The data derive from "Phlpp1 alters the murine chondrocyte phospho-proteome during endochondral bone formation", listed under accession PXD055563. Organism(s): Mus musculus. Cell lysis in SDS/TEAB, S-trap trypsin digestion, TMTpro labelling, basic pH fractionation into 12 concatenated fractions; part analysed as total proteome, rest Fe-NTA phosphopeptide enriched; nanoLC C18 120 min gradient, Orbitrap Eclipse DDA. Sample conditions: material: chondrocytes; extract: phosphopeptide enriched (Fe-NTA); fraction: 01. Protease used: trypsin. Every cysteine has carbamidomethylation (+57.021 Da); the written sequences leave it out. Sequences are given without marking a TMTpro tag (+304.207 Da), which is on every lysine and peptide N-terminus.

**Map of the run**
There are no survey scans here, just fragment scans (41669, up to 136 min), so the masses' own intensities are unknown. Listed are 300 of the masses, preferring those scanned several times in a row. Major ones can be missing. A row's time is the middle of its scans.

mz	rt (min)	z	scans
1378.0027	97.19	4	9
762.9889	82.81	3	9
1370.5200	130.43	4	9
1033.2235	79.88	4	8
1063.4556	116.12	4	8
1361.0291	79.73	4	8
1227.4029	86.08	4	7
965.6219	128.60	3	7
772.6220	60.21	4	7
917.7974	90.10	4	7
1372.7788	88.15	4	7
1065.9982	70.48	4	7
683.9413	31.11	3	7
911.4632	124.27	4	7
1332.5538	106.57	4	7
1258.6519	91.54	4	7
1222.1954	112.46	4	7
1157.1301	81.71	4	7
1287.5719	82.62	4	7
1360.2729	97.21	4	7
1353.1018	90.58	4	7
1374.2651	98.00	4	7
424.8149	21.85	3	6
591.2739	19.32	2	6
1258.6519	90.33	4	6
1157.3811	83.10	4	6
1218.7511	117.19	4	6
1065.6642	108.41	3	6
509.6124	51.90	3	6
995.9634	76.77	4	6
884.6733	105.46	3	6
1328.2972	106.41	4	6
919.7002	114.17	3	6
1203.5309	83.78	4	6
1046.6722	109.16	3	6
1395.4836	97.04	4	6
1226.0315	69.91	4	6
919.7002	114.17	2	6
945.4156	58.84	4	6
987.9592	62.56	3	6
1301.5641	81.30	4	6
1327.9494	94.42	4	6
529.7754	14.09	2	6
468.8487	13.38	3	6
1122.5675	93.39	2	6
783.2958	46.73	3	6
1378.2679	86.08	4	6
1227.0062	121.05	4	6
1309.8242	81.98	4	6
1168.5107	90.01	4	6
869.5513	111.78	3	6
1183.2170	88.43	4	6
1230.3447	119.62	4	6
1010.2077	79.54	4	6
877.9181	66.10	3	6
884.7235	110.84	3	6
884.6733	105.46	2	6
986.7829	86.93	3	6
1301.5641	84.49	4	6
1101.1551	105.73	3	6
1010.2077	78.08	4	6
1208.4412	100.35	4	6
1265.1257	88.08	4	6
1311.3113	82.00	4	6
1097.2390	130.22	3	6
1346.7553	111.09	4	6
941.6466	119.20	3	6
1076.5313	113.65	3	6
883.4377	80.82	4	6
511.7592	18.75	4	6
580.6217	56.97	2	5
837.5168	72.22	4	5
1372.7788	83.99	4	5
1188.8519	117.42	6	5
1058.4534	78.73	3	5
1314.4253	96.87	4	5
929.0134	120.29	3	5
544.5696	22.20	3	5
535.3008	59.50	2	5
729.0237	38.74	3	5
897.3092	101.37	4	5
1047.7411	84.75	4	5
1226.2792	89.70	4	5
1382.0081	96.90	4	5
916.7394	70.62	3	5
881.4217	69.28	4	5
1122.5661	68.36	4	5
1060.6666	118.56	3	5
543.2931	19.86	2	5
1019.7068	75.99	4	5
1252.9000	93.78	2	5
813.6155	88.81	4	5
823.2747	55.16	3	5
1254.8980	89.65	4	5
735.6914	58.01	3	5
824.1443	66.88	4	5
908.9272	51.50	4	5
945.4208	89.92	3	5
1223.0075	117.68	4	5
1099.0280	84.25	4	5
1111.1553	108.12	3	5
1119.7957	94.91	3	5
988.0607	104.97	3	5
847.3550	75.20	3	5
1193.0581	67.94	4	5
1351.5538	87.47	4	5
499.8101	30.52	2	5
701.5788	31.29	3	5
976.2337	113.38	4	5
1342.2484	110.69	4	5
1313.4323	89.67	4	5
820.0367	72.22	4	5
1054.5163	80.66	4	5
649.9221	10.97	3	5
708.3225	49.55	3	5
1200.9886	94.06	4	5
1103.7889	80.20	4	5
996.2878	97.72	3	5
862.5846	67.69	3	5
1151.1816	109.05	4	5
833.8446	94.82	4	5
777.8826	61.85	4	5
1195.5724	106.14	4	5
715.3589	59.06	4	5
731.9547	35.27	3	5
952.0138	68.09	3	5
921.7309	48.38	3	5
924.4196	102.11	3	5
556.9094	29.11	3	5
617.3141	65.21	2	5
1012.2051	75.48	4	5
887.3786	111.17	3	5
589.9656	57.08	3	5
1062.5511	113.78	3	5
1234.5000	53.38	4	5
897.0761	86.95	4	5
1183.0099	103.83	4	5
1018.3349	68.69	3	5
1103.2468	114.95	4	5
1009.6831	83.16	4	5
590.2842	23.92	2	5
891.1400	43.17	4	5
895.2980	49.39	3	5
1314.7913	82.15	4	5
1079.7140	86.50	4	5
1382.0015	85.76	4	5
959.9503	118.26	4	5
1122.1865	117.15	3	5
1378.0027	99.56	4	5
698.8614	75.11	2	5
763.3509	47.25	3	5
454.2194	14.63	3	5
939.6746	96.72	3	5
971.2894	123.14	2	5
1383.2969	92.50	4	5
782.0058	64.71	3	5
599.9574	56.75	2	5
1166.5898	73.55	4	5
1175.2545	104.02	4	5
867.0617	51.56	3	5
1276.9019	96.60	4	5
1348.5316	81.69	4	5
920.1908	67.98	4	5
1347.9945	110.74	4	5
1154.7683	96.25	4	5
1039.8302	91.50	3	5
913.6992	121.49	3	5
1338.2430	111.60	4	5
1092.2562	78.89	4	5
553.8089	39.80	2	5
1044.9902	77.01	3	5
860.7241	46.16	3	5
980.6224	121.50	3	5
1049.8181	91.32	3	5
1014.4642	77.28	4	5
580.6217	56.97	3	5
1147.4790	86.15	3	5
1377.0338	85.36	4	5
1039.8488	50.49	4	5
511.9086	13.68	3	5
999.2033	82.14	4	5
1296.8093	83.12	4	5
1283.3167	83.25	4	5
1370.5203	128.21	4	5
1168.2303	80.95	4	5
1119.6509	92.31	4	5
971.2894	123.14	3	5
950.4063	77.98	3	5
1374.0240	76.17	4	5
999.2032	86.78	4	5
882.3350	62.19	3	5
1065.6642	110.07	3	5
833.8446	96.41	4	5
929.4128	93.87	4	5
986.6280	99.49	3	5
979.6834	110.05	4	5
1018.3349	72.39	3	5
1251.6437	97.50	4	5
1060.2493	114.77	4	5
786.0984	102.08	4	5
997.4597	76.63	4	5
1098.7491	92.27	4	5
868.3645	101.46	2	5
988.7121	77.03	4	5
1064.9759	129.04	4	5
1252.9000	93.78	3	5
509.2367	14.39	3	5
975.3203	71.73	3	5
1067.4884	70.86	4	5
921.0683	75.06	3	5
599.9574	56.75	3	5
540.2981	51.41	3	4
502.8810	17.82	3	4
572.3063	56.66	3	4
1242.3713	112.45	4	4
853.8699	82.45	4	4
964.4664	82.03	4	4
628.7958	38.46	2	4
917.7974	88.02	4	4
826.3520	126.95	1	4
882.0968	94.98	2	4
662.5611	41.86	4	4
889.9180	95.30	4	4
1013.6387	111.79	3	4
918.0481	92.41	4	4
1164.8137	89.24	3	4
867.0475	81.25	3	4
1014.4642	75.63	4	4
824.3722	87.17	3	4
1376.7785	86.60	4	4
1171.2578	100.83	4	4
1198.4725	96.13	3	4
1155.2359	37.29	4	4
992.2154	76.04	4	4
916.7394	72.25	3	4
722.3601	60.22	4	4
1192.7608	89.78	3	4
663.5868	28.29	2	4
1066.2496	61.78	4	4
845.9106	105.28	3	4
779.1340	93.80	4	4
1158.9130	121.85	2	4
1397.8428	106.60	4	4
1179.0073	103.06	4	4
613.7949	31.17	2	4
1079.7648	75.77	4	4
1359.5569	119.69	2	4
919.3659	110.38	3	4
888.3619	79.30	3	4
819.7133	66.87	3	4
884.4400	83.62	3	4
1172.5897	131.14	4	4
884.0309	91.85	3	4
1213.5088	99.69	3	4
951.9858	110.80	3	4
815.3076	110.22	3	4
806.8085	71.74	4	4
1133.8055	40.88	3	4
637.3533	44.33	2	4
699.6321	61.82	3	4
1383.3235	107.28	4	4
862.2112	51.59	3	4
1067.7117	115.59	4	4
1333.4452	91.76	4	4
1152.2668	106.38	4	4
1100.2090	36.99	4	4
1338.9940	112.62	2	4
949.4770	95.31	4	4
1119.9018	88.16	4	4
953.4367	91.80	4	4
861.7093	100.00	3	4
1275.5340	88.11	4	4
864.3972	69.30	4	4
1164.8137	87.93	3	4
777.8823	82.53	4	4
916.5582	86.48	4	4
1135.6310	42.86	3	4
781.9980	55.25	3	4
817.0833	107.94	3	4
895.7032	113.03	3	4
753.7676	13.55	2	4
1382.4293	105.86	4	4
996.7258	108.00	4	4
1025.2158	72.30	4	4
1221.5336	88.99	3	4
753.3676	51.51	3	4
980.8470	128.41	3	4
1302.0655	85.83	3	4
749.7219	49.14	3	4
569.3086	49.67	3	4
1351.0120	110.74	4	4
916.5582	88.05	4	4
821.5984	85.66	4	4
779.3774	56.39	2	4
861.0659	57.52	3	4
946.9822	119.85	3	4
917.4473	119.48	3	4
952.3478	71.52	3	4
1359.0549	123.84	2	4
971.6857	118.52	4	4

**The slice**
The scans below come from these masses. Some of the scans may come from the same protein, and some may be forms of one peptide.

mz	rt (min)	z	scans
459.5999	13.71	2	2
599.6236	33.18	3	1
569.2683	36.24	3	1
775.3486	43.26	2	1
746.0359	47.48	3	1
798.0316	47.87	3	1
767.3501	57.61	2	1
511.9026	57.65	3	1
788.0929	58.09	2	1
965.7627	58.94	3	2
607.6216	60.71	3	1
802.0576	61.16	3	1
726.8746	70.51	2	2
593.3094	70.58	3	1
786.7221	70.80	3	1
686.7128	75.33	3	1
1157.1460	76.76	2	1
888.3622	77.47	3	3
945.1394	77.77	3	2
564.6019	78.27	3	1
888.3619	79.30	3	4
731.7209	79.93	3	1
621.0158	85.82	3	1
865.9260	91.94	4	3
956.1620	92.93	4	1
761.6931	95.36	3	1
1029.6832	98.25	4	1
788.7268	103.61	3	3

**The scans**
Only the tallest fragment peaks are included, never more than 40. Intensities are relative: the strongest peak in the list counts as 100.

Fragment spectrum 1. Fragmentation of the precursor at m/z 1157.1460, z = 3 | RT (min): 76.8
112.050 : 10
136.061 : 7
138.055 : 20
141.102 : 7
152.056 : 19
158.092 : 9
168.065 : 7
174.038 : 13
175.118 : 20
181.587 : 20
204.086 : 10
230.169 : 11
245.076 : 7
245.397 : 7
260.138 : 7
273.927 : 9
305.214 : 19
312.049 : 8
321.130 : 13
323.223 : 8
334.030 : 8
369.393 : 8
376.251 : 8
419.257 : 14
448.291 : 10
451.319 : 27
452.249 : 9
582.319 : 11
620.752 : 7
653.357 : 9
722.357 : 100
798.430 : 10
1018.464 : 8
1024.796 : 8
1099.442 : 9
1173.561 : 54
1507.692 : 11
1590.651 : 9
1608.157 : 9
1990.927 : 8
Candidates: no confident match

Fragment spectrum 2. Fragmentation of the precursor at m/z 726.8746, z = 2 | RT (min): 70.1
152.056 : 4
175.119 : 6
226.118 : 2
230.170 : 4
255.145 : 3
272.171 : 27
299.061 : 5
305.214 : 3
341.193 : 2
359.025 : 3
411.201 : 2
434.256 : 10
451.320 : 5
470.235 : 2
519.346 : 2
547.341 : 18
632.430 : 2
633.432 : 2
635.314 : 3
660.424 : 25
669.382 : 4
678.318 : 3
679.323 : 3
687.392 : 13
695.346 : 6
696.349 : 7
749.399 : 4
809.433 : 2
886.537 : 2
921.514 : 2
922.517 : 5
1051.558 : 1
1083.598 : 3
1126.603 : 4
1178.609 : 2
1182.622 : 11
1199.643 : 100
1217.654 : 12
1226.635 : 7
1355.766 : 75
Candidates:
#1 ELIPQES[Phospho]PR (prob. 0.99)
Ion assignments: y1 (175.119); y2-NH3 (255.145); y2 (272.171); cleaved tag (305.214); y3-H3PO4 (341.193); b1 (434.256); y4-H3PO4 (470.235); a2 (519.346); b2 (547.341); a3 (632.430); b3 (660.424); y6-H3PO4 (695.346); y8-H3PO4 (921.514); b7-H3PO4 (1083.598)

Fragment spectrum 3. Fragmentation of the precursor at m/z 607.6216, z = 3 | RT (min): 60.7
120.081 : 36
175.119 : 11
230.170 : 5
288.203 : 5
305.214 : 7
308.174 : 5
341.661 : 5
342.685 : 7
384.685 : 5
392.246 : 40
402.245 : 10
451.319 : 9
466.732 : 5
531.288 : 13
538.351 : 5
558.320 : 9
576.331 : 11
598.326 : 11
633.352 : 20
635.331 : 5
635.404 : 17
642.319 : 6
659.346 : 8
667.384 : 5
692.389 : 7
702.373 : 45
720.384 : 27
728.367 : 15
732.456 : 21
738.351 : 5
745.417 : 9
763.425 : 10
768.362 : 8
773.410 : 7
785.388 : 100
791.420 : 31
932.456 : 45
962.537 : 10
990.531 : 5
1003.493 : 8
Candidates:
#1 SPSGSAFGS[Phospho]QENLR (prob. 0.99)
Ion assignments: imm(F) (120.081); y1 (175.119); y2 (288.203); cleaved tag (305.214); b1 (392.246); y3 (402.245); y8-H3PO4²⁺ (466.732); y4 (531.288); b3-H2O (558.320); b3 (576.331); b4 (633.352); y5-NH3 (642.319); y5 (659.346); a5 (692.389); b5-H2O (702.373); b5 (720.384); y6-H3PO4 (728.367); a6 (763.425); b6-H2O (773.410); y7-H3PO4 (785.388); b6 (791.420); y8-H3PO4 (932.456); y9-H3PO4 (1003.493)

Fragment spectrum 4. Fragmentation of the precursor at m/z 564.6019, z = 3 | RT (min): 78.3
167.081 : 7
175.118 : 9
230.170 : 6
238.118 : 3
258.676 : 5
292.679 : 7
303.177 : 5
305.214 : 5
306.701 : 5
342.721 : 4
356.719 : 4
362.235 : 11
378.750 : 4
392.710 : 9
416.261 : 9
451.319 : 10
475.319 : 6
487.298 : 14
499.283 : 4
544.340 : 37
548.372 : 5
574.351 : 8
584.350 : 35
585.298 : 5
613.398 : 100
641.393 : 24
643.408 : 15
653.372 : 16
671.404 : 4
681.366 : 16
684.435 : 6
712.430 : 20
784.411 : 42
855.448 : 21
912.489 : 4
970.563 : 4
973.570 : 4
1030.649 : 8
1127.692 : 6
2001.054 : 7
Candidates:
#1 GLS[Phospho]PAMS[Phospho]PALQR (prob. 0.99)
Ion assignments: y1 (175.118); y5²⁺ (292.679); y2 (303.177); cleaved tag (305.214); b1 (362.235); y7-H3PO4²⁺ (392.710); y3 (416.261); b2 (475.319); y4 (487.298); b3-H3PO4 (544.340); y5 (584.350); b4-H3PO4 (641.393); y6-H3PO4 (653.372); b5-H3PO4 (712.430); y7-H3PO4 (784.411); y8-H3PO4 (855.448)

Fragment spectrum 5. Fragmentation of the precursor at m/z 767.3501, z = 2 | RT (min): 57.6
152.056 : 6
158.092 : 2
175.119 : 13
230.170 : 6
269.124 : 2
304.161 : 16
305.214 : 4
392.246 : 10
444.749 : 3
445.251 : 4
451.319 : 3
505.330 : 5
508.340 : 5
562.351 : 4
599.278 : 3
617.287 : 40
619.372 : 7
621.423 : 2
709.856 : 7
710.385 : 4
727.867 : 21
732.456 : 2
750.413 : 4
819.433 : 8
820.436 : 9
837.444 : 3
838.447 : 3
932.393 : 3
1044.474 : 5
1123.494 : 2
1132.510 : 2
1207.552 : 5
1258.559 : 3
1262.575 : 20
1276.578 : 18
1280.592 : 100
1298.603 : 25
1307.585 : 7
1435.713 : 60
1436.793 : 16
Candidates:
#1 SLGGMS[Phospho]PSEER (prob. 0.95)
Ion assignments: y1-NH3 (158.092); y1 (175.119); y2 (304.161); cleaved tag (305.214); b1 (392.246); b2 (505.330); b3 (562.351); y5-H2O (599.278); y5 (617.287); b4 (619.372); b5 (750.413); b6-H3PO4 (819.433); y10-H3PO4 (1044.474)

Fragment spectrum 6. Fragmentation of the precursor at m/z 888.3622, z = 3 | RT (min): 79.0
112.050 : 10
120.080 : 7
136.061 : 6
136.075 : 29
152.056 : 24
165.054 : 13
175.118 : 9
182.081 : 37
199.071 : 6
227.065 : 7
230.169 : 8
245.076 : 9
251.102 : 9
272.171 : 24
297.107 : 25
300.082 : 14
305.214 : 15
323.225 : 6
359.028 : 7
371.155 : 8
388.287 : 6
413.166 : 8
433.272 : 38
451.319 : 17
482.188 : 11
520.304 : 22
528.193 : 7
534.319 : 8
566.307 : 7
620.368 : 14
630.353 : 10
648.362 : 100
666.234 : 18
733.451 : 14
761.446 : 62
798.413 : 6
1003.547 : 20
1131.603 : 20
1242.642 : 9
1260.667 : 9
Candidates:
#1 QSQIQNQQS[Phospho]S[Phospho]DLDSDVEDY (prob. 0.35)
#2 QSQIQNQQS[Phospho]SDLDS[Phospho]DVEDY (prob. 0.30)
#3 QSQIQNQQSS[Phospho]DLDS[Phospho]DVEDY (prob. 0.30)
Too few site-determining ions to place the modification firmly.
Ion assignments under the best match: imm(Y) (136.075); y1 (182.081); internal-ED-H2O (227.065); internal-ED (245.076); y2 (297.107); cleaved tag (305.214); b1 (433.272); b2 (520.304); a3 (620.368); b3-H2O (630.353); b3 (648.362); a4 (733.451); b4 (761.446); b6 (1003.547); b7 (1131.603); b8-NH3 (1242.642)

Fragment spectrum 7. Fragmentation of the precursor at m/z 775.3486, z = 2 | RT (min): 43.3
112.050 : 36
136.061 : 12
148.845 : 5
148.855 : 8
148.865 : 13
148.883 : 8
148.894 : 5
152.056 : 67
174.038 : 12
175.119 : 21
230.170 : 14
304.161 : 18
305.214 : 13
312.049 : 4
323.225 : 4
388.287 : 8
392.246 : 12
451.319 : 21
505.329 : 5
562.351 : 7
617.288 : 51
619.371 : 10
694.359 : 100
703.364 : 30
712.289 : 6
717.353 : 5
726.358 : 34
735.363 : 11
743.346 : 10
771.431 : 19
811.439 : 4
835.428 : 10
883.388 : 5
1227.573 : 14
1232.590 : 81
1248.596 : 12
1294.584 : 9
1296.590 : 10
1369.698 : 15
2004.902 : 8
Against scan 5, the neutral mass is about 16.00 Da heavier. Recurring here: that scan's b1, b2, b3, b4, y1, y2 and y5.
Candidates:
#1 SLGGM[Oxidation]S[Phospho]PSEER (prob. 0.99)
Ion assignments: y1 (175.119); y2 (304.161); cleaved tag (305.214); b1 (392.246); b2 (505.329); b3 (562.351); y5 (617.288); b4 (619.371); precursor-H3PO4²⁺ (726.358); precursor-CH4SO²⁺ (743.346); b6-H3PO4 (835.428)

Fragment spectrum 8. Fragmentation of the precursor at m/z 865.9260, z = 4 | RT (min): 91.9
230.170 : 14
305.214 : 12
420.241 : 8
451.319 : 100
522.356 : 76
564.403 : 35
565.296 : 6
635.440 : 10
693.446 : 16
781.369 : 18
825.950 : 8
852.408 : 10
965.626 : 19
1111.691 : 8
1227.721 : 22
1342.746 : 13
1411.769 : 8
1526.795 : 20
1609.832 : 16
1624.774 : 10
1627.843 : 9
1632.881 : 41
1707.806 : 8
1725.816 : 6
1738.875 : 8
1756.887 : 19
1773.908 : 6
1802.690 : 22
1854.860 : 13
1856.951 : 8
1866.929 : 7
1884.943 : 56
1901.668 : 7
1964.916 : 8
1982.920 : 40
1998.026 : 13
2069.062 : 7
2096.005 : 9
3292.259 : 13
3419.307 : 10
Candidates:
#1 DIKFDDS[Phospho]DTEQIAEEGDDNLAK (prob. 0.98)
Ion assignments: cleaved tag (305.214); b1 (420.241); y1 (451.319); y2 (522.356); y3 (635.440); b3 (965.626); b5 (1227.721); b6 (1342.746); b7-H3PO4 (1411.769); b8-H3PO4 (1526.795); b8 (1624.774); b9-H3PO4 (1627.843); b9-H2O (1707.806); b9 (1725.816); b10-H3PO4 (1756.887); b10 (1854.860); b11-H3PO4 (1884.943); b11-H2O (1964.916); b11 (1982.920); b12-H3PO4 (1998.026); b13-H3PO4 (2069.062); b12 (2096.005)

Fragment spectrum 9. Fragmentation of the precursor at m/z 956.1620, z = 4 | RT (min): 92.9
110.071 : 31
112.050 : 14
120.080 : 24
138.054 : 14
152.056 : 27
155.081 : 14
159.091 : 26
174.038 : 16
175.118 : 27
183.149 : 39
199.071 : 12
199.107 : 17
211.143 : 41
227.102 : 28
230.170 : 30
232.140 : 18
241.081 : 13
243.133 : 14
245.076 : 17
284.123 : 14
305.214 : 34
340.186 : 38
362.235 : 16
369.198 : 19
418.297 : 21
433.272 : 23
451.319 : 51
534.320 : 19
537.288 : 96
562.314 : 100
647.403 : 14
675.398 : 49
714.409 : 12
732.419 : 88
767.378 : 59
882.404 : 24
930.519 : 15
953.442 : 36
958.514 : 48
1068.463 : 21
Candidates:
#1 GAELGPEPLELS[Phospho]DSGDDAGWEDEDADTEPAHGR (prob. 0.50)
#2 GAELGPEPLELSDS[Phospho]GDDAGWEDEDADTEPAHGR (prob. 0.40)
Too few site-determining ions to place the modification firmly.
Ion assignments under the best match: imm(H) (110.071); internal-GP (155.081); imm(W) (159.091); y1 (175.118); internal-PL-CO (183.149); internal-PE-CO (199.107); internal-PL (211.143); internal-PE (227.102); y2 (232.140); internal-EL (243.133); internal-ED (245.076); internal-GPE (284.123); cleaved tag (305.214); internal-EPL (340.186); b1 (362.235); y3 (369.198); b2 (433.272); a3 (534.320); y5 (537.288); b3 (562.314); a4 (647.403); b4 (675.398); b5-H2O (714.409); b5 (732.419); y7 (767.378); y8 (882.404); a7 (930.519); y9 (953.442); b7 (958.514); y10 (1068.463)

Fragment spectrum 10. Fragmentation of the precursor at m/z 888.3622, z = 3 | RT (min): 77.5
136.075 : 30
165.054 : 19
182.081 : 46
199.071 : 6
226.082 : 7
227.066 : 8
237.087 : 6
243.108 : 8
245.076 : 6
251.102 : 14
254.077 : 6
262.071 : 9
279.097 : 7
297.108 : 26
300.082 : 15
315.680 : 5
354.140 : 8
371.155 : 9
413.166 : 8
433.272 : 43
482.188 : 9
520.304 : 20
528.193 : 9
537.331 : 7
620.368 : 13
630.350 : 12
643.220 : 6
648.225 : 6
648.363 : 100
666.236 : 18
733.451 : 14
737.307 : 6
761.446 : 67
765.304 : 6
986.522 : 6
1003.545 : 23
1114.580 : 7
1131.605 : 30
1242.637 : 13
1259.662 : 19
Candidates:
#1 QSQIQNQQS[Phospho]S[Phospho]DLDSDVEDY (prob. 0.40)
#2 QSQIQNQQSS[Phospho]DLDS[Phospho]DVEDY (prob. 0.35)
#3 QSQIQNQQS[Phospho]SDLDS[Phospho]DVEDY (prob. 0.25)
Too few site-determining ions to place the modification firmly.
Ion assignments under the best match: imm(Y) (136.075); y1 (182.081); internal-ED-H2O (227.066); internal-QN (243.108); internal-ED (245.076); y2-H2O (279.097); y2 (297.108); b1 (433.272); b2 (520.304); a3 (620.368); b3-H2O (630.350); b3 (648.363); a4 (733.451); b4 (761.446); b6-NH3 (986.522); b6 (1003.545); b7-NH3 (1114.580); b7 (1131.605); b8-NH3 (1242.637); b8 (1259.662)

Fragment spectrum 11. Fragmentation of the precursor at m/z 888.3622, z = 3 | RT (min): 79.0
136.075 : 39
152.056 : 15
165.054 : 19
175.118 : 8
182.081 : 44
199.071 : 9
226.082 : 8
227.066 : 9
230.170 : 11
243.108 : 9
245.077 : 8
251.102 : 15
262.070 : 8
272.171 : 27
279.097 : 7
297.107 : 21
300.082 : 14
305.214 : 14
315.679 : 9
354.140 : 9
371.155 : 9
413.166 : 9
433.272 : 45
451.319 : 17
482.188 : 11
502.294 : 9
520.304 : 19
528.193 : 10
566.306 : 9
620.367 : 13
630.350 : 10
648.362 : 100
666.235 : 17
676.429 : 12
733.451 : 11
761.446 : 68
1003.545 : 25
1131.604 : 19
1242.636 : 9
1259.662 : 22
Candidates:
#1 QSQIQNQQSS[Phospho]DLDS[Phospho]DVEDY (prob. 0.40)
#2 QSQIQNQQS[Phospho]S[Phospho]DLDSDVEDY (prob. 0.35)
#3 QSQIQNQQS[Phospho]SDLDS[Phospho]DVEDY (prob. 0.25)
Too few site-determining ions to place the modification firmly.
Ion assignments under the best match: imm(Y) (136.075); y1 (182.081); internal-ED-H2O (227.066); internal-QN (243.108); internal-ED (245.077); y2-H2O (279.097); y2 (297.107); cleaved tag (305.214); b1 (433.272); b2-H2O (502.294); b2 (520.304); a3 (620.367); b3-H2O (630.350); b3 (648.362); a4 (733.451); b4 (761.446); b6 (1003.545); b7 (1131.604); b8-NH3 (1242.636); b8 (1259.662)

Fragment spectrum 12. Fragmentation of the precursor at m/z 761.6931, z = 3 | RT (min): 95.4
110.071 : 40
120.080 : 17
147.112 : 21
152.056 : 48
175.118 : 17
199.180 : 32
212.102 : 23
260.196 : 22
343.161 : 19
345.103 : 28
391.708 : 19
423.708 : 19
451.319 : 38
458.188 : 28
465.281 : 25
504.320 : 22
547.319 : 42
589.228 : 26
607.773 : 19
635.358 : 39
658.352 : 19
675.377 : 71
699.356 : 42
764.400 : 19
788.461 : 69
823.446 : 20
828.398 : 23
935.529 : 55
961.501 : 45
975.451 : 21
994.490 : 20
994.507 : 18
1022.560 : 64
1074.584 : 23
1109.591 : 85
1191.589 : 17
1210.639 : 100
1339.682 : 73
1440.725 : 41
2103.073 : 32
Candidates:
#1 M[Oxidation]S[Phospho]SHTETSSFLQTLTGR (prob. 0.55)
#2 M[Oxidation]SS[Phospho]HTETSSFLQTLTGR (prob. 0.40)
Too few site-determining ions to place the modification firmly.
Ion assignments under the best match: imm(H) (110.071); imm(F) (120.080); y1 (175.118); b5-H3PO4²⁺ (423.708); y5 (547.319); y6-NH3 (658.352); y6 (675.377); y7 (788.461); y8 (935.529); b6-H3PO4 (975.451); y9 (1022.560); y10 (1109.591); y11 (1210.639); y12 (1339.682); y13 (1440.725)

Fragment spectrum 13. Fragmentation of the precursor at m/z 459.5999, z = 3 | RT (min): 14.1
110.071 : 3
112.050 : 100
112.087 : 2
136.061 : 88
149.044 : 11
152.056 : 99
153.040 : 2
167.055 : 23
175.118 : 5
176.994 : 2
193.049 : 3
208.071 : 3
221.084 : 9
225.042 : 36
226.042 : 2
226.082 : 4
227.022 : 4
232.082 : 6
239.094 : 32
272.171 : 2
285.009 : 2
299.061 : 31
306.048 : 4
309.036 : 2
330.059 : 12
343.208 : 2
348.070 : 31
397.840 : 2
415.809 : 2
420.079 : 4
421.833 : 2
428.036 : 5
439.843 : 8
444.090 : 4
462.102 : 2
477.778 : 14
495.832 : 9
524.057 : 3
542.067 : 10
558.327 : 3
Candidates: unassigned

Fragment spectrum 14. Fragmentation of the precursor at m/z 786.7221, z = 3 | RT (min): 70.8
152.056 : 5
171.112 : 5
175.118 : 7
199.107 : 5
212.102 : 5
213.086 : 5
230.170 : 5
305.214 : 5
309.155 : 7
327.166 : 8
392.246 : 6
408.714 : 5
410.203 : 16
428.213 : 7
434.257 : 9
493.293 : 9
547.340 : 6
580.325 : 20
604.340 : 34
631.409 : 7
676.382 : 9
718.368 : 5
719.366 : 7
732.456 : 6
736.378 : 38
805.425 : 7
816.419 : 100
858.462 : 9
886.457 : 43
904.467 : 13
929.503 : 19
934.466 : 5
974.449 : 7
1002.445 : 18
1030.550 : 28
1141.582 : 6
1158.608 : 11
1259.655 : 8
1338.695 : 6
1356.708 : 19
Candidates:
#1 STSSSPAPT[Phospho]QTLPN[Deamidated]SITQR (prob. 0.40)
Ion assignments: y1 (175.118); internal-PN[Deamidated] (213.086); cleaved tag (305.214); b1 (392.246); y7²⁺ (408.714); b2 (493.293); b3 (580.325); y5 (604.340); y6 (719.366); b5-H2O (736.378); y7 (816.419); b7-H2O (904.467); y8 (929.503); y9 (1030.550); y10-NH3 (1141.582); y10 (1158.608); y12-H3PO4 (1338.695)

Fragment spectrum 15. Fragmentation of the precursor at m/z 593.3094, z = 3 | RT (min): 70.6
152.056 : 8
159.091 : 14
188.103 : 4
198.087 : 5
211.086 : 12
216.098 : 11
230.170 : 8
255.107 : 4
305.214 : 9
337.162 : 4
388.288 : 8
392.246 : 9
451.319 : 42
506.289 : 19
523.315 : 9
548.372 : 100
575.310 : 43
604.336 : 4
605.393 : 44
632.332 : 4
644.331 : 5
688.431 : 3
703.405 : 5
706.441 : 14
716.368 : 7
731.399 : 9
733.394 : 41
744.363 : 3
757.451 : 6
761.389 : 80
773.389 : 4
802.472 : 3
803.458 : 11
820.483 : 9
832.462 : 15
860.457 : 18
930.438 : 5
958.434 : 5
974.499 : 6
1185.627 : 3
Candidates:
#1 SNS[Phospho]WVNTGPK (prob. 0.99)
Ion assignments: imm(W) (159.091); internal-NT-CO (188.103); internal-NT-H2O (198.087); internal-NT (216.098); cleaved tag (305.214); b1 (392.246); y1 (451.319); b2 (506.289); y2 (548.372); b3-H3PO4 (575.310); y3 (605.393); y4-H2O (688.431); y4 (706.441); b4-H3PO4 (761.389); y5-H2O (802.472); y5-NH3 (803.458); y5 (820.483); b5-H3PO4 (860.457); a5 (930.438); b5 (958.434); b6-H3PO4 (974.499)

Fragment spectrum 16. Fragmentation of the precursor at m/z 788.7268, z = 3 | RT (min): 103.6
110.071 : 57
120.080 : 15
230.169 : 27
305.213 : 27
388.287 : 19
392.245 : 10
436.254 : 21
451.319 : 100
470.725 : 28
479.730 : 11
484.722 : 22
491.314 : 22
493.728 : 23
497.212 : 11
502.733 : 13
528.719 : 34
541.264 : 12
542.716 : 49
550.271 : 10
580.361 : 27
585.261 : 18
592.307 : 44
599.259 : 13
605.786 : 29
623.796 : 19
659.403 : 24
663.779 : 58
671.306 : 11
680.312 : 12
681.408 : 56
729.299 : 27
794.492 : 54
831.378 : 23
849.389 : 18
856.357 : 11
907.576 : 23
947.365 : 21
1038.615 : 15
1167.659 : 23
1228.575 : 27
Candidates:
#1 MSS[Phospho]PCHIEMILTEK (prob. 0.85)
#2 MS[Phospho]SPCHIEMILTEK (prob. 0.10)
Too few site-determining ions to place the modification firmly.
Ion assignments under the best match: imm(H) (110.071); cleaved tag (305.213); b1 (436.254); y1 (451.319); b6-H3PO4²⁺ (493.728); b6²⁺ (542.716); b7-H3PO4²⁺ (550.271); y2 (580.361); b3-H3PO4 (592.307); b7²⁺ (599.259); b8²⁺ (663.779); b9-H3PO4²⁺ (680.312); y3 (681.408); b9²⁺ (729.299); y4 (794.492); b5-H3PO4 (849.389); y5 (907.576); b5 (947.365); y6 (1038.615); y7 (1167.659); b8-H3PO4 (1228.575)

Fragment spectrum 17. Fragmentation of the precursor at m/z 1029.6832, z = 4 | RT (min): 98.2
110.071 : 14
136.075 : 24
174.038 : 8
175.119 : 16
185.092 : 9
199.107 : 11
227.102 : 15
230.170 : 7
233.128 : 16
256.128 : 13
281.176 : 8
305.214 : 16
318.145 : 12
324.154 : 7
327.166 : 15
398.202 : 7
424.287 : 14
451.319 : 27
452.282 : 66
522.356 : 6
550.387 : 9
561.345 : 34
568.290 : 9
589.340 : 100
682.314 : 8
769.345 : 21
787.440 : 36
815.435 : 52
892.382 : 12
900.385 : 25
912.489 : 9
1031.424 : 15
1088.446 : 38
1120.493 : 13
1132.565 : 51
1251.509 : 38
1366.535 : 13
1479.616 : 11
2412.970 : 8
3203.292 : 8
Candidates:
#1 FHPEPYGLEDDQRS[Phospho]MGYDDLDYGMMSDYGTAR (prob. 0.85)
Ion assignments: imm(H) (110.071); imm(Y) (136.075); y1 (175.119); internal-PE-CO (199.107); internal-PE (227.102); cleaved tag (305.214); internal-PYG (318.145); internal-PEP (324.154); a1 (424.287); b1 (452.282); a2 (561.345); b2 (589.340); y6 (682.314); y7 (769.345); a4 (787.440); b4 (815.435); y8 (900.385); b5 (912.489); y9 (1031.424); y10 (1088.446); b7 (1132.565); y11 (1251.509); y12 (1366.535); y13 (1479.616); y28-H3PO4 (3203.292)

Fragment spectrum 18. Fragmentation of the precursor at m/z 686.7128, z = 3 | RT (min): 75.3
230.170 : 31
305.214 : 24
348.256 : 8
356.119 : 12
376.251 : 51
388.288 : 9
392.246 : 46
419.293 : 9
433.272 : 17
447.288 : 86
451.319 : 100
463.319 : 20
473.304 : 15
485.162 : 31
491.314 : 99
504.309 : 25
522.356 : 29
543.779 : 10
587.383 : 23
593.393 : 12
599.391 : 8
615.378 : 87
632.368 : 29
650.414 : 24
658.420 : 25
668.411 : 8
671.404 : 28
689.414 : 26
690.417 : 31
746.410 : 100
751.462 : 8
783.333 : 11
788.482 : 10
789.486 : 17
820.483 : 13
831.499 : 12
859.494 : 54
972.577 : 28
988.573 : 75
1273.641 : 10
Candidates:
#1 GAAQNIIPAS[Phospho]TGAAK (prob. 0.95)
Ion assignments: cleaved tag (305.214); b2 (433.272); y1 (451.319); b3 (504.309); y2 (522.356); y8²⁺ (543.779); y3 (593.393); b4 (632.368); y4 (650.414); b5 (746.410); y5 (751.462); y6-H3PO4 (820.483); a6 (831.499); b6 (859.494); b7 (972.577); y8-H3PO4 (988.573)

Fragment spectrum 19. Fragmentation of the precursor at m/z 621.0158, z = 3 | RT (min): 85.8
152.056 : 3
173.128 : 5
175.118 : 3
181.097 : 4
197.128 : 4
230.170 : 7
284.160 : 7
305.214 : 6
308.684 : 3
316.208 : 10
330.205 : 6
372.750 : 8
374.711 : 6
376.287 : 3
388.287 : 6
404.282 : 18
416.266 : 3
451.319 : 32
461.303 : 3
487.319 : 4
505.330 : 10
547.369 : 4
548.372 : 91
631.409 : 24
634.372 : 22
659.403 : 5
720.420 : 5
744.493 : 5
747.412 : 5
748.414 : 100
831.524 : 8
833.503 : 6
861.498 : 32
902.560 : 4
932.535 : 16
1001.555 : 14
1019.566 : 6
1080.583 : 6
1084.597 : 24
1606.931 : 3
Candidates:
#1 VTENLASLT[Phospho]PK (prob. 0.99)
Ion assignments: cleaved tag (305.214); y3-H3PO4²⁺ (316.208); y4-H3PO4²⁺ (372.750); a1 (376.287); b1 (404.282); y5-H3PO4²⁺ (416.266); y1 (451.319); b2-H2O (487.319); b2 (505.330); y2 (548.372); y3-H3PO4 (631.409); b3 (634.372); a4 (720.420); y4-H3PO4 (744.493); b4 (748.414); y5-H3PO4 (831.524); a5 (833.503); b5 (861.498); y6-H3PO4 (902.560); b6 (932.535); b7-H2O (1001.555); b7 (1019.566)

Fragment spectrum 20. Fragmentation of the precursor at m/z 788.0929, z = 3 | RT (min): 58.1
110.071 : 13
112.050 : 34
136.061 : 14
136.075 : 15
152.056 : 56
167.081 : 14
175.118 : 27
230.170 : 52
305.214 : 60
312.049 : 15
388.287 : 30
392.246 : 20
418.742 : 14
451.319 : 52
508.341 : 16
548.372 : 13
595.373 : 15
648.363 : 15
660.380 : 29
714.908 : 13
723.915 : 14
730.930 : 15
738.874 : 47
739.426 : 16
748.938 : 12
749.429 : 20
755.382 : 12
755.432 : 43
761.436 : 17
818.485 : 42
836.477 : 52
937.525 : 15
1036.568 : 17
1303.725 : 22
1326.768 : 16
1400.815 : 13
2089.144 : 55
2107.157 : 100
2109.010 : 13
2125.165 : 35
Candidates:
#1 SS[Phospho]QVRPVSTVTPGSSGK (prob. 0.65)
#2 SSQVRPVS[Phospho]TVTPGSSGK (prob. 0.15)
#3 SSQVRPVST[Phospho]VTPGSSGK (prob. 0.05)
Too few site-determining ions to place the modification firmly.
Ion assignments under the best match: cleaved tag (305.214); b1 (392.246); y6²⁺ (418.742); y1 (451.319); y2 (508.341); y3 (595.373); b11-H3PO4²⁺ (714.908); y5 (739.426); b11-NH3²⁺ (755.382); precursor-H3PO4³⁺ (755.432); y6 (836.477); y7 (937.525)

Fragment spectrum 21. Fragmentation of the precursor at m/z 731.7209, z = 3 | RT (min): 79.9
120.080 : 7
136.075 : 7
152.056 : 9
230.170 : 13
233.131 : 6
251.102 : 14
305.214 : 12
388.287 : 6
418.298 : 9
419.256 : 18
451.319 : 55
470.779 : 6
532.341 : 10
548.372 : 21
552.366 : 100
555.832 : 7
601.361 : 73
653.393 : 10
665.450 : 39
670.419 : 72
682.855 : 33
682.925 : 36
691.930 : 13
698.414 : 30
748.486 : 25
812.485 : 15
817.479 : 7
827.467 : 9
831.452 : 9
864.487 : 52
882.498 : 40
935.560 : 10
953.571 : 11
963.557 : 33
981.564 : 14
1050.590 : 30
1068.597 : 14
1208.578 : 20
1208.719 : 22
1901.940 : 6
Candidates:
#1 NLS[Phospho]PPSVSSQM[Oxidation]ITK (prob. 0.98)
Ion assignments: cleaved tag (305.214); b1 (419.256); y1 (451.319); y5²⁺ (470.779); b2 (532.341); y2 (552.366); b3-H3PO4 (601.361); y3 (665.450); b4-H3PO4 (698.414); y4-CH4SO (748.486); y4 (812.485); b6-H3PO4 (882.498); b7-H3PO4 (981.564); b8-H3PO4 (1068.597)

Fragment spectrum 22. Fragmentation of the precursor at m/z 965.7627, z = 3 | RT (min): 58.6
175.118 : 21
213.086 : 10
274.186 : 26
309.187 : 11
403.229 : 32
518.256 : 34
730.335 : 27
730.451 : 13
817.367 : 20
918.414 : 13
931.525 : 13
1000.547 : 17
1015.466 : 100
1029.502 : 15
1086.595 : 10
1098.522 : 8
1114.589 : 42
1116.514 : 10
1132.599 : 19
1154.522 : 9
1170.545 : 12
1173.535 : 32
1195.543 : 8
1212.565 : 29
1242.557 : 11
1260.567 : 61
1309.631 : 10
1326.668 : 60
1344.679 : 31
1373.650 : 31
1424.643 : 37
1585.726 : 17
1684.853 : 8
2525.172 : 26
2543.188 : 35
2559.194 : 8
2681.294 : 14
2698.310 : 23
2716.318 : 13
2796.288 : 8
Candidates:
#1 S[Phospho]RSLSNS[Phospho]NPDISGTPTSPDDEVR (prob. 0.55)
#2 SRS[Phospho]LSNS[Phospho]NPDISGTPTSPDDEVR (prob. 0.45)
Too few site-determining ions to place the modification firmly.
Ion assignments under the best match: y1 (175.118); internal-PD (213.086); y2 (274.186); b3-H3PO4²⁺ (309.187); y3 (403.229); y4 (518.256); y6 (730.335); b4-H3PO4 (730.451); y7 (817.367); y8 (918.414); b6-H3PO4 (931.525); y9 (1015.466); b6 (1029.502); b7-H3PO4 (1098.522); y10 (1116.514); y11 (1173.535); b8-H3PO4 (1212.565); y12-H2O (1242.557); y12 (1260.567); y13 (1373.650); b10-H3PO4 (1424.643); y15 (1585.726)

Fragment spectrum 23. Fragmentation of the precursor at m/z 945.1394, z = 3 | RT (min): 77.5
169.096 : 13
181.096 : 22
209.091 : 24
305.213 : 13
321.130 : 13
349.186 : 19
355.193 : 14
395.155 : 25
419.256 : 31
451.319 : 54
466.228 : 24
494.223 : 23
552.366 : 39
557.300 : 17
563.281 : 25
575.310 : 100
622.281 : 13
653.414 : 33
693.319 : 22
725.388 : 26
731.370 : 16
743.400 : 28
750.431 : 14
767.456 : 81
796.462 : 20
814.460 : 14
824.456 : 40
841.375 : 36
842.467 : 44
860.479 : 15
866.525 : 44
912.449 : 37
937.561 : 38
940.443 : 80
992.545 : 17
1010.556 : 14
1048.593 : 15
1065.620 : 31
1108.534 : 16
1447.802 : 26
Candidates:
#1 NSS[Phospho]PAVPAPT[Phospho]PEGVQAVNTTK (prob. 0.85)
#2 NS[Phospho]SPAVPAPT[Phospho]PEGVQAVNTTK (prob. 0.15)
Too few site-determining ions to place the modification firmly.
Ion assignments under the best match: internal-PA (169.096); cleaved tag (305.213); b1 (419.256); y1 (451.319); y2 (552.366); b3-H3PO4 (575.310); y3 (653.414); b5-H3PO4 (743.400); y4-NH3 (750.431); y4 (767.456); b5 (841.375); b6-H3PO4 (842.467); y5 (866.525); a6 (912.449); y6 (937.561); b6 (940.443); b8-H3PO4 (1010.556); y7-NH3 (1048.593); y7 (1065.620); b8 (1108.534); y11 (1447.802)

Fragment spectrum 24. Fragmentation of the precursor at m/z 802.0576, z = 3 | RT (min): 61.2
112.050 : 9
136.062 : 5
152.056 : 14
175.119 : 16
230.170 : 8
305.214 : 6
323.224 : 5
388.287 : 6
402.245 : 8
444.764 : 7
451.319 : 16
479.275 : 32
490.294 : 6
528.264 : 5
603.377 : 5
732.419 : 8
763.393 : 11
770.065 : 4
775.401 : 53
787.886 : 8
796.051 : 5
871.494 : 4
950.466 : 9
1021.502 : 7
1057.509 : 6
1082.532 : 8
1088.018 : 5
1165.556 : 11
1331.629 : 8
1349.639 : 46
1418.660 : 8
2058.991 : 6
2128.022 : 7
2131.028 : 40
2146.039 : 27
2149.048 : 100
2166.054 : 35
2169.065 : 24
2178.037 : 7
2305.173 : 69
Candidates:
#1 GQLERS[Phospho]PSGSAFGSQENLR (prob. 0.99)
Ion assignments: y1 (175.119); cleaved tag (305.214); y3 (402.245); b5²⁺ (444.764); b6-H3PO4²⁺ (479.275); b2 (490.294); b6²⁺ (528.264); b3 (603.377); b4 (732.419); y15-H3PO4²⁺ (787.886); precursor-H2O³⁺ (796.051); b5-NH3 (871.494); y8 (950.466); y9 (1021.502); y11 (1165.556); y13-H2O (1331.629); y13 (1349.639); y14-H3PO4 (1418.660)

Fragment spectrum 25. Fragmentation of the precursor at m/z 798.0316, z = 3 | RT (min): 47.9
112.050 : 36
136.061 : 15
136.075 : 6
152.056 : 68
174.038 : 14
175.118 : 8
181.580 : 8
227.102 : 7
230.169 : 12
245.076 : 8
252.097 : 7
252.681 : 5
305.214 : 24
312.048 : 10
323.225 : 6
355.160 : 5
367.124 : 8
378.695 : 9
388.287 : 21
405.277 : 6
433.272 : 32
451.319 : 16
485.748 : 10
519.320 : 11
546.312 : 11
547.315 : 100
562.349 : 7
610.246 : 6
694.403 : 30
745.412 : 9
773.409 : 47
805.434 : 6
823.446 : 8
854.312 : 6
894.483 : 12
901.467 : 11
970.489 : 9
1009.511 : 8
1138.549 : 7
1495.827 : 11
Candidates:
#1 QNPEQS[Phospho]ADEDAEKNE (prob. 0.99)
Ion assignments: internal-PE (227.102); y2-NH3 (245.076); cleaved tag (305.214); internal-PEQ (355.160); a1 (405.277); b1 (433.272); a2 (519.320); b2 (547.315); internal-EK (562.349); y3 (694.403); a4 (745.412); b4 (773.409); y4-H2O (805.434); y4 (823.446); y5 (894.483); b5 (901.467); b6-H3PO4 (970.489); y6 (1009.511); y7 (1138.549)

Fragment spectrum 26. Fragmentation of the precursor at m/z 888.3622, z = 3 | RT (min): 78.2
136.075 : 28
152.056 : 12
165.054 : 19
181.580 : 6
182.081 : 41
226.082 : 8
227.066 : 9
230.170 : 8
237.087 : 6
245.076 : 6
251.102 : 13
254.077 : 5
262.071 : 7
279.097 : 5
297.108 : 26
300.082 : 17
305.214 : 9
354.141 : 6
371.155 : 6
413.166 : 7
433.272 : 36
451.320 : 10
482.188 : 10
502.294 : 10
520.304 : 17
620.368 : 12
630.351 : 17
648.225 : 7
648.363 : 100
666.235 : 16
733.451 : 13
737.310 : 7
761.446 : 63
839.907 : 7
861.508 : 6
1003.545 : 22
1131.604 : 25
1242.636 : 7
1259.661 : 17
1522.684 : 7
Candidates:
#1 QSQIQNQQSS[Phospho]DLDS[Phospho]DVEDY (prob. 0.45)
#2 QSQIQNQQS[Phospho]S[Phospho]DLDSDVEDY (prob. 0.30)
#3 QSQIQNQQS[Phospho]SDLDS[Phospho]DVEDY (prob. 0.20)
Too few site-determining ions to place the modification firmly.
Ion assignments under the best match: imm(Y) (136.075); y1 (182.081); internal-ED-H2O (227.066); internal-ED (245.076); y2-H2O (279.097); y2 (297.108); cleaved tag (305.214); b1 (433.272); b2-H2O (502.294); b2 (520.304); a3 (620.368); b3-H2O (630.351); b3 (648.363); a4 (733.451); b4 (761.446); b6 (1003.545); b7 (1131.604); b8-NH3 (1242.636); b8 (1259.661)

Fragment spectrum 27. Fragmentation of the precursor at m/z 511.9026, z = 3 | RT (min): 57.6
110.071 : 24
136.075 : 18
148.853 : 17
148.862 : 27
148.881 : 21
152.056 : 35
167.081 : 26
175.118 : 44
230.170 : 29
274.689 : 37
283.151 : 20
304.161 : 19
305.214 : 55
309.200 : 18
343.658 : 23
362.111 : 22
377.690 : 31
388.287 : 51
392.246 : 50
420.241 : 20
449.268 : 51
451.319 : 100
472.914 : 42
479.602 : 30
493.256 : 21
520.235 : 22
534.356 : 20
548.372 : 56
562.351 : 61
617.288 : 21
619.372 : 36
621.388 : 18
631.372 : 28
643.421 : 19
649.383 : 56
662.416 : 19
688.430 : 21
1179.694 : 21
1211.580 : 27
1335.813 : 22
Same neutral mass as scan 5, in a different charge state and at about the same time. Recurring here: scan 5's b1, b3, b4, y1, y2 and y5.
Candidates:
#1 SLGGMS[Phospho]PSEER (prob. 0.98)
Ion assignments: y1 (175.118); y2 (304.161); cleaved tag (305.214); y6-H3PO4²⁺ (343.658); b1 (392.246); y4 (520.235); a3 (534.356); b3 (562.351); y5 (617.288); b4 (619.372)

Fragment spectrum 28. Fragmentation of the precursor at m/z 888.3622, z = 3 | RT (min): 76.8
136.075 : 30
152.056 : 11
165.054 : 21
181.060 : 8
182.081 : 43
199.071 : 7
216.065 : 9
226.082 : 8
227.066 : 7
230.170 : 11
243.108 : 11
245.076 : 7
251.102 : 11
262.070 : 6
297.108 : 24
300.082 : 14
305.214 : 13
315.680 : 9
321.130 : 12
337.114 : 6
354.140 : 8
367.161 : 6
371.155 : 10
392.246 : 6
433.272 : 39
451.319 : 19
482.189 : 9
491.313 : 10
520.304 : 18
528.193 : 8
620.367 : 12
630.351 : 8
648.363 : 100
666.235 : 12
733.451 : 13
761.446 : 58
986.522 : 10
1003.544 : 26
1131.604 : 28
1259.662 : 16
Candidates:
#1 QSQIQNQQSS[Phospho]DLDS[Phospho]DVEDY (prob. 0.40)
#2 QSQIQNQQS[Phospho]S[Phospho]DLDSDVEDY (prob. 0.30)
#3 QSQIQNQQS[Phospho]SDLDS[Phospho]DVEDY (prob. 0.25)
Too few site-determining ions to place the modification firmly.
Ion assignments under the best match: imm(Y) (136.075); y1 (182.081); internal-ED-H2O (227.066); internal-QN (243.108); internal-ED (245.076); y2 (297.108); cleaved tag (305.214); b1 (433.272); b2 (520.304); a3 (620.367); b3-H2O (630.351); b3 (648.363); a4 (733.451); b4 (761.446); b6-NH3 (986.522); b6 (1003.544); b7 (1131.604); b8 (1259.662)

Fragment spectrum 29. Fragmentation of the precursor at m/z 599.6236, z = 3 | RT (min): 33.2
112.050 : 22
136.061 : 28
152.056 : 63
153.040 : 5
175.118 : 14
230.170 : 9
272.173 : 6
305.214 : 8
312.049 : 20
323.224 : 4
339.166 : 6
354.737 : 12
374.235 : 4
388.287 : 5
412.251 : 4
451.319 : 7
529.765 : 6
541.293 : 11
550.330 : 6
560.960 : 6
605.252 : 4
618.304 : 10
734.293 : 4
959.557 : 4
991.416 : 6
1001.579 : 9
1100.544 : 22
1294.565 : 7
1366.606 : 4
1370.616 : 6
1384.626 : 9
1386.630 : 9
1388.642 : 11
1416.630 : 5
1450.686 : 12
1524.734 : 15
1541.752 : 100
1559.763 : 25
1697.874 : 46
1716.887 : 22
Candidates:
#1 S[Phospho]EDEEDTKR (prob. 0.80)
Ion assignments: y1 (175.118); cleaved tag (305.214); y3²⁺ (354.737); y4²⁺ (412.251); y6²⁺ (541.293); b3-H3PO4 (618.304); b6-H3PO4 (991.416)

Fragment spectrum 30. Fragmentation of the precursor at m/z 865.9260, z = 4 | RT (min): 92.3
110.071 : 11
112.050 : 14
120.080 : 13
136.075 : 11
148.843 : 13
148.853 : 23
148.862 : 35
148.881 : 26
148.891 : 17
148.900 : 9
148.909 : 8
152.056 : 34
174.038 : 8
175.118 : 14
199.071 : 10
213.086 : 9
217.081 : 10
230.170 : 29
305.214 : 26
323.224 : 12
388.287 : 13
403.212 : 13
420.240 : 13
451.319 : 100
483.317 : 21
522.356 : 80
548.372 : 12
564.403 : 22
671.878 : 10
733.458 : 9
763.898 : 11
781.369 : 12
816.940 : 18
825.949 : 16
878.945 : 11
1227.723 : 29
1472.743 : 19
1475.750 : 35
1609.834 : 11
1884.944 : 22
The same precursor as scan 8 and at about the same time. Shared peaks include scan 8's b1, b5, y1 and y2.
Candidates:
#1 DIKFDDS[Phospho]DTEQIAEEGDDNLAK (prob. 0.85)
#2 DIKFDDSDT[Phospho]EQIAEEGDDNLAK (prob. 0.05)
Too few site-determining ions to place the modification firmly.
Ion assignments under the best match: imm(F) (120.080); cleaved tag (305.214); b1 (420.240); y1 (451.319); b3²⁺ (483.317); y2 (522.356); b6²⁺ (671.878); b8-H3PO4²⁺ (763.898); b10-H3PO4²⁺ (878.945); b5 (1227.723); b11-H3PO4 (1884.944)

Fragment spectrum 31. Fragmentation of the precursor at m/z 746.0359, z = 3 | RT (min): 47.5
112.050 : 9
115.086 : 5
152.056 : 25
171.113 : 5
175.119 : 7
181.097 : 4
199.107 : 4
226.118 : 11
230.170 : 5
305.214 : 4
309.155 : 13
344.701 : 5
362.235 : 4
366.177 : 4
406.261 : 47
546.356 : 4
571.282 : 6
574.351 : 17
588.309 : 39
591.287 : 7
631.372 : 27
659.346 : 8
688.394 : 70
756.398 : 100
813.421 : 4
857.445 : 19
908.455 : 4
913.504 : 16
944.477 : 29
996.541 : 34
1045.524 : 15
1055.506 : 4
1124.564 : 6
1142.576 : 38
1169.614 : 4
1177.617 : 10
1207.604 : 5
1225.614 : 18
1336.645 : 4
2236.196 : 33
Candidates:
#1 TPAGGPQT[Phospho]PTSTPAPGSATR (prob. 0.99)
Ion assignments: internal-PT-CO (171.113); y1 (175.119); internal-PT-H2O (181.097); internal-PT (199.107); internal-PQ (226.118); cleaved tag (305.214); b1 (406.261); a3 (546.356); y6-NH3 (571.282); b3 (574.351); y6 (588.309); b4 (631.372); y7 (659.346); b5 (688.394); y8 (756.398); y9 (857.445); b7 (913.504); y10 (944.477); b8-H3PO4 (996.541); y11 (1045.524); y12-H2O (1124.564); y12 (1142.576); y13-H3PO4 (1225.614)

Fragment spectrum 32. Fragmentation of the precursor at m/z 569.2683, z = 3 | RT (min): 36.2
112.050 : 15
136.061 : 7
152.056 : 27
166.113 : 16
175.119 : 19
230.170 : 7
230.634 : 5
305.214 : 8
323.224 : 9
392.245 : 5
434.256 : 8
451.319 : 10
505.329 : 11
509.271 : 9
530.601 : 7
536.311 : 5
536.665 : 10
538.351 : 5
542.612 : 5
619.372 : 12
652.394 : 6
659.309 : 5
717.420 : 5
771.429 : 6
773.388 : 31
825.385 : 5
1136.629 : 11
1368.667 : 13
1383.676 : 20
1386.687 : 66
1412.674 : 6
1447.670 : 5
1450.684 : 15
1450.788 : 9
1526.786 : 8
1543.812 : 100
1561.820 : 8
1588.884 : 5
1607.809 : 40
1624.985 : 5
Relative to scan 7, this peptide measures about 156.10 Da heavier. Recurring here: scan 7's b1, b2, b4 and y1. Shifted by that mass: that scan's y5 to 773.388 (y6 here).
Candidates:
#1 SLGGM[Oxidation]S[Phospho]PSEERR (prob. 0.99)
Ion assignments: y2²⁺ (166.113); y1 (175.119); y3²⁺ (230.634); cleaved tag (305.214); b1 (392.245); b2 (505.329); b4 (619.372); y5-NH3 (659.309); y6 (773.388)

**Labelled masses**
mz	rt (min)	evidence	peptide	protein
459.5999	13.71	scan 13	unknown	-
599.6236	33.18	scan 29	S[Phospho]EDEEDTKR (uncertain)	Eif3c, if the peptide is right
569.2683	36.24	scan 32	SLGGM[Oxidation]S[Phospho]PSEERR	Myo9a
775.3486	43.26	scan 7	SLGGM[Oxidation]S[Phospho]PSEER	Myo9a
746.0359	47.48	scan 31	TPAGGPQT[Phospho]PTSTPAPGSATR	Ess2
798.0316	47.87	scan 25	QNPEQS[Phospho]ADEDAEKNE	Eif3c
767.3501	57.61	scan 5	SLGGMS[Phospho]PSEER	Myo9a
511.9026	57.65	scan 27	SLGGMS[Phospho]PSEER	Myo9a
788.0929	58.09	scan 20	SS[Phospho]QVRPVSTVTPGSSGK (site uncertain)	Tcof1
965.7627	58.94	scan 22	S[Phospho]RSLSNS[Phospho]NPDISGTPTSPDDEVR (site uncertain)	Dock7
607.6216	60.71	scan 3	SPSGSAFGS[Phospho]QENLR	Dock7
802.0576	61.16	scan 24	GQLERS[Phospho]PSGSAFGSQENLR	Dock7
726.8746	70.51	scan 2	ELIPQES[Phospho]PR	Ess2
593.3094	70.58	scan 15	SNS[Phospho]WVNTGPK	Dock7
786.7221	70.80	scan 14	STSSSPAPT[Phospho]QTLPN[Deamidated]SITQR (only a guess)	Tcof1, if the peptide is right
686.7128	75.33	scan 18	GAAQNIIPAS[Phospho]TGAAK	Gapdh
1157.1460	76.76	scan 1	unknown	-
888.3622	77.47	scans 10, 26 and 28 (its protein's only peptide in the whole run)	QSQIQNQQSS[Phospho]DLDS[Phospho]DVEDY (site uncertain)	Lig1 (rests on one peptide)
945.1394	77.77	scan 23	NSS[Phospho]PAVPAPT[Phospho]PEGVQAVNTTK (site uncertain)	Tcof1
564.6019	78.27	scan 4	GLS[Phospho]PAMS[Phospho]PALQR	Ess2
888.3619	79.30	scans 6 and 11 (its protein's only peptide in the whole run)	QSQIQNQQSS[Phospho]DLDS[Phospho]DVEDY (site uncertain)	Lig1 (rests on one peptide)
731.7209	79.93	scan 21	NLS[Phospho]PPSVSSQM[Oxidation]ITK	Rnf214
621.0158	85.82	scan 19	VTENLASLT[Phospho]PK	Ess2
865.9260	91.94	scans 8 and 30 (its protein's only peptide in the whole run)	DIKFDDS[Phospho]DTEQIAEEGDDNLAK	a variant or close relative of Pikfyve (rests on one peptide)
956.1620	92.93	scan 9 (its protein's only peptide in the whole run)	GAELGPEPLELS[Phospho]DSGDDAGWEDEDADTEPAHGR (site uncertain)	Prmt3 (rests on one peptide)
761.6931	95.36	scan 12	M[Oxidation]S[Phospho]SHTETSSFLQTLTGR (site uncertain)	Dock7
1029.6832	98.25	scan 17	FHPEPYGLEDDQRS[Phospho]MGYDDLDYGMMSDYGTAR	Ctnnd1
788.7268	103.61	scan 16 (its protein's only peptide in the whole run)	MSS[Phospho]PCHIEMILTEK (site uncertain)	Rpl17 (rests on one peptide)

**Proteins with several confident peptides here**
- Scans 2, 4, 19 and 31: 4 peptides of Splicing factor ESS-2 homolog (Ess2, O70279). These scans cover residues 289-297, 381-403 and 433-452 of its 479 residues.
- Scans 3, 12, 15, 22 and 24: 5 peptides of Dedicator of cytokinesis protein 7 (Dock7, Q8R1A4). These scans cover residues 894-916, 927-936, 961-977 and 1415-1433 of its 2130 residues.
- Scans 5, 7, 27 and 32: 2 peptides of Unconventional myosin-IXa (Myo9a, Q8C170). These scans cover residues 1295-1306 of its 2542 residues.
- Scans 20 and 23: 2 peptides of Treacle protein (Tcof1, O08784). These scans cover residues 443-459 and 851-871 of its 1320 residues. Scan 14 may belong here too.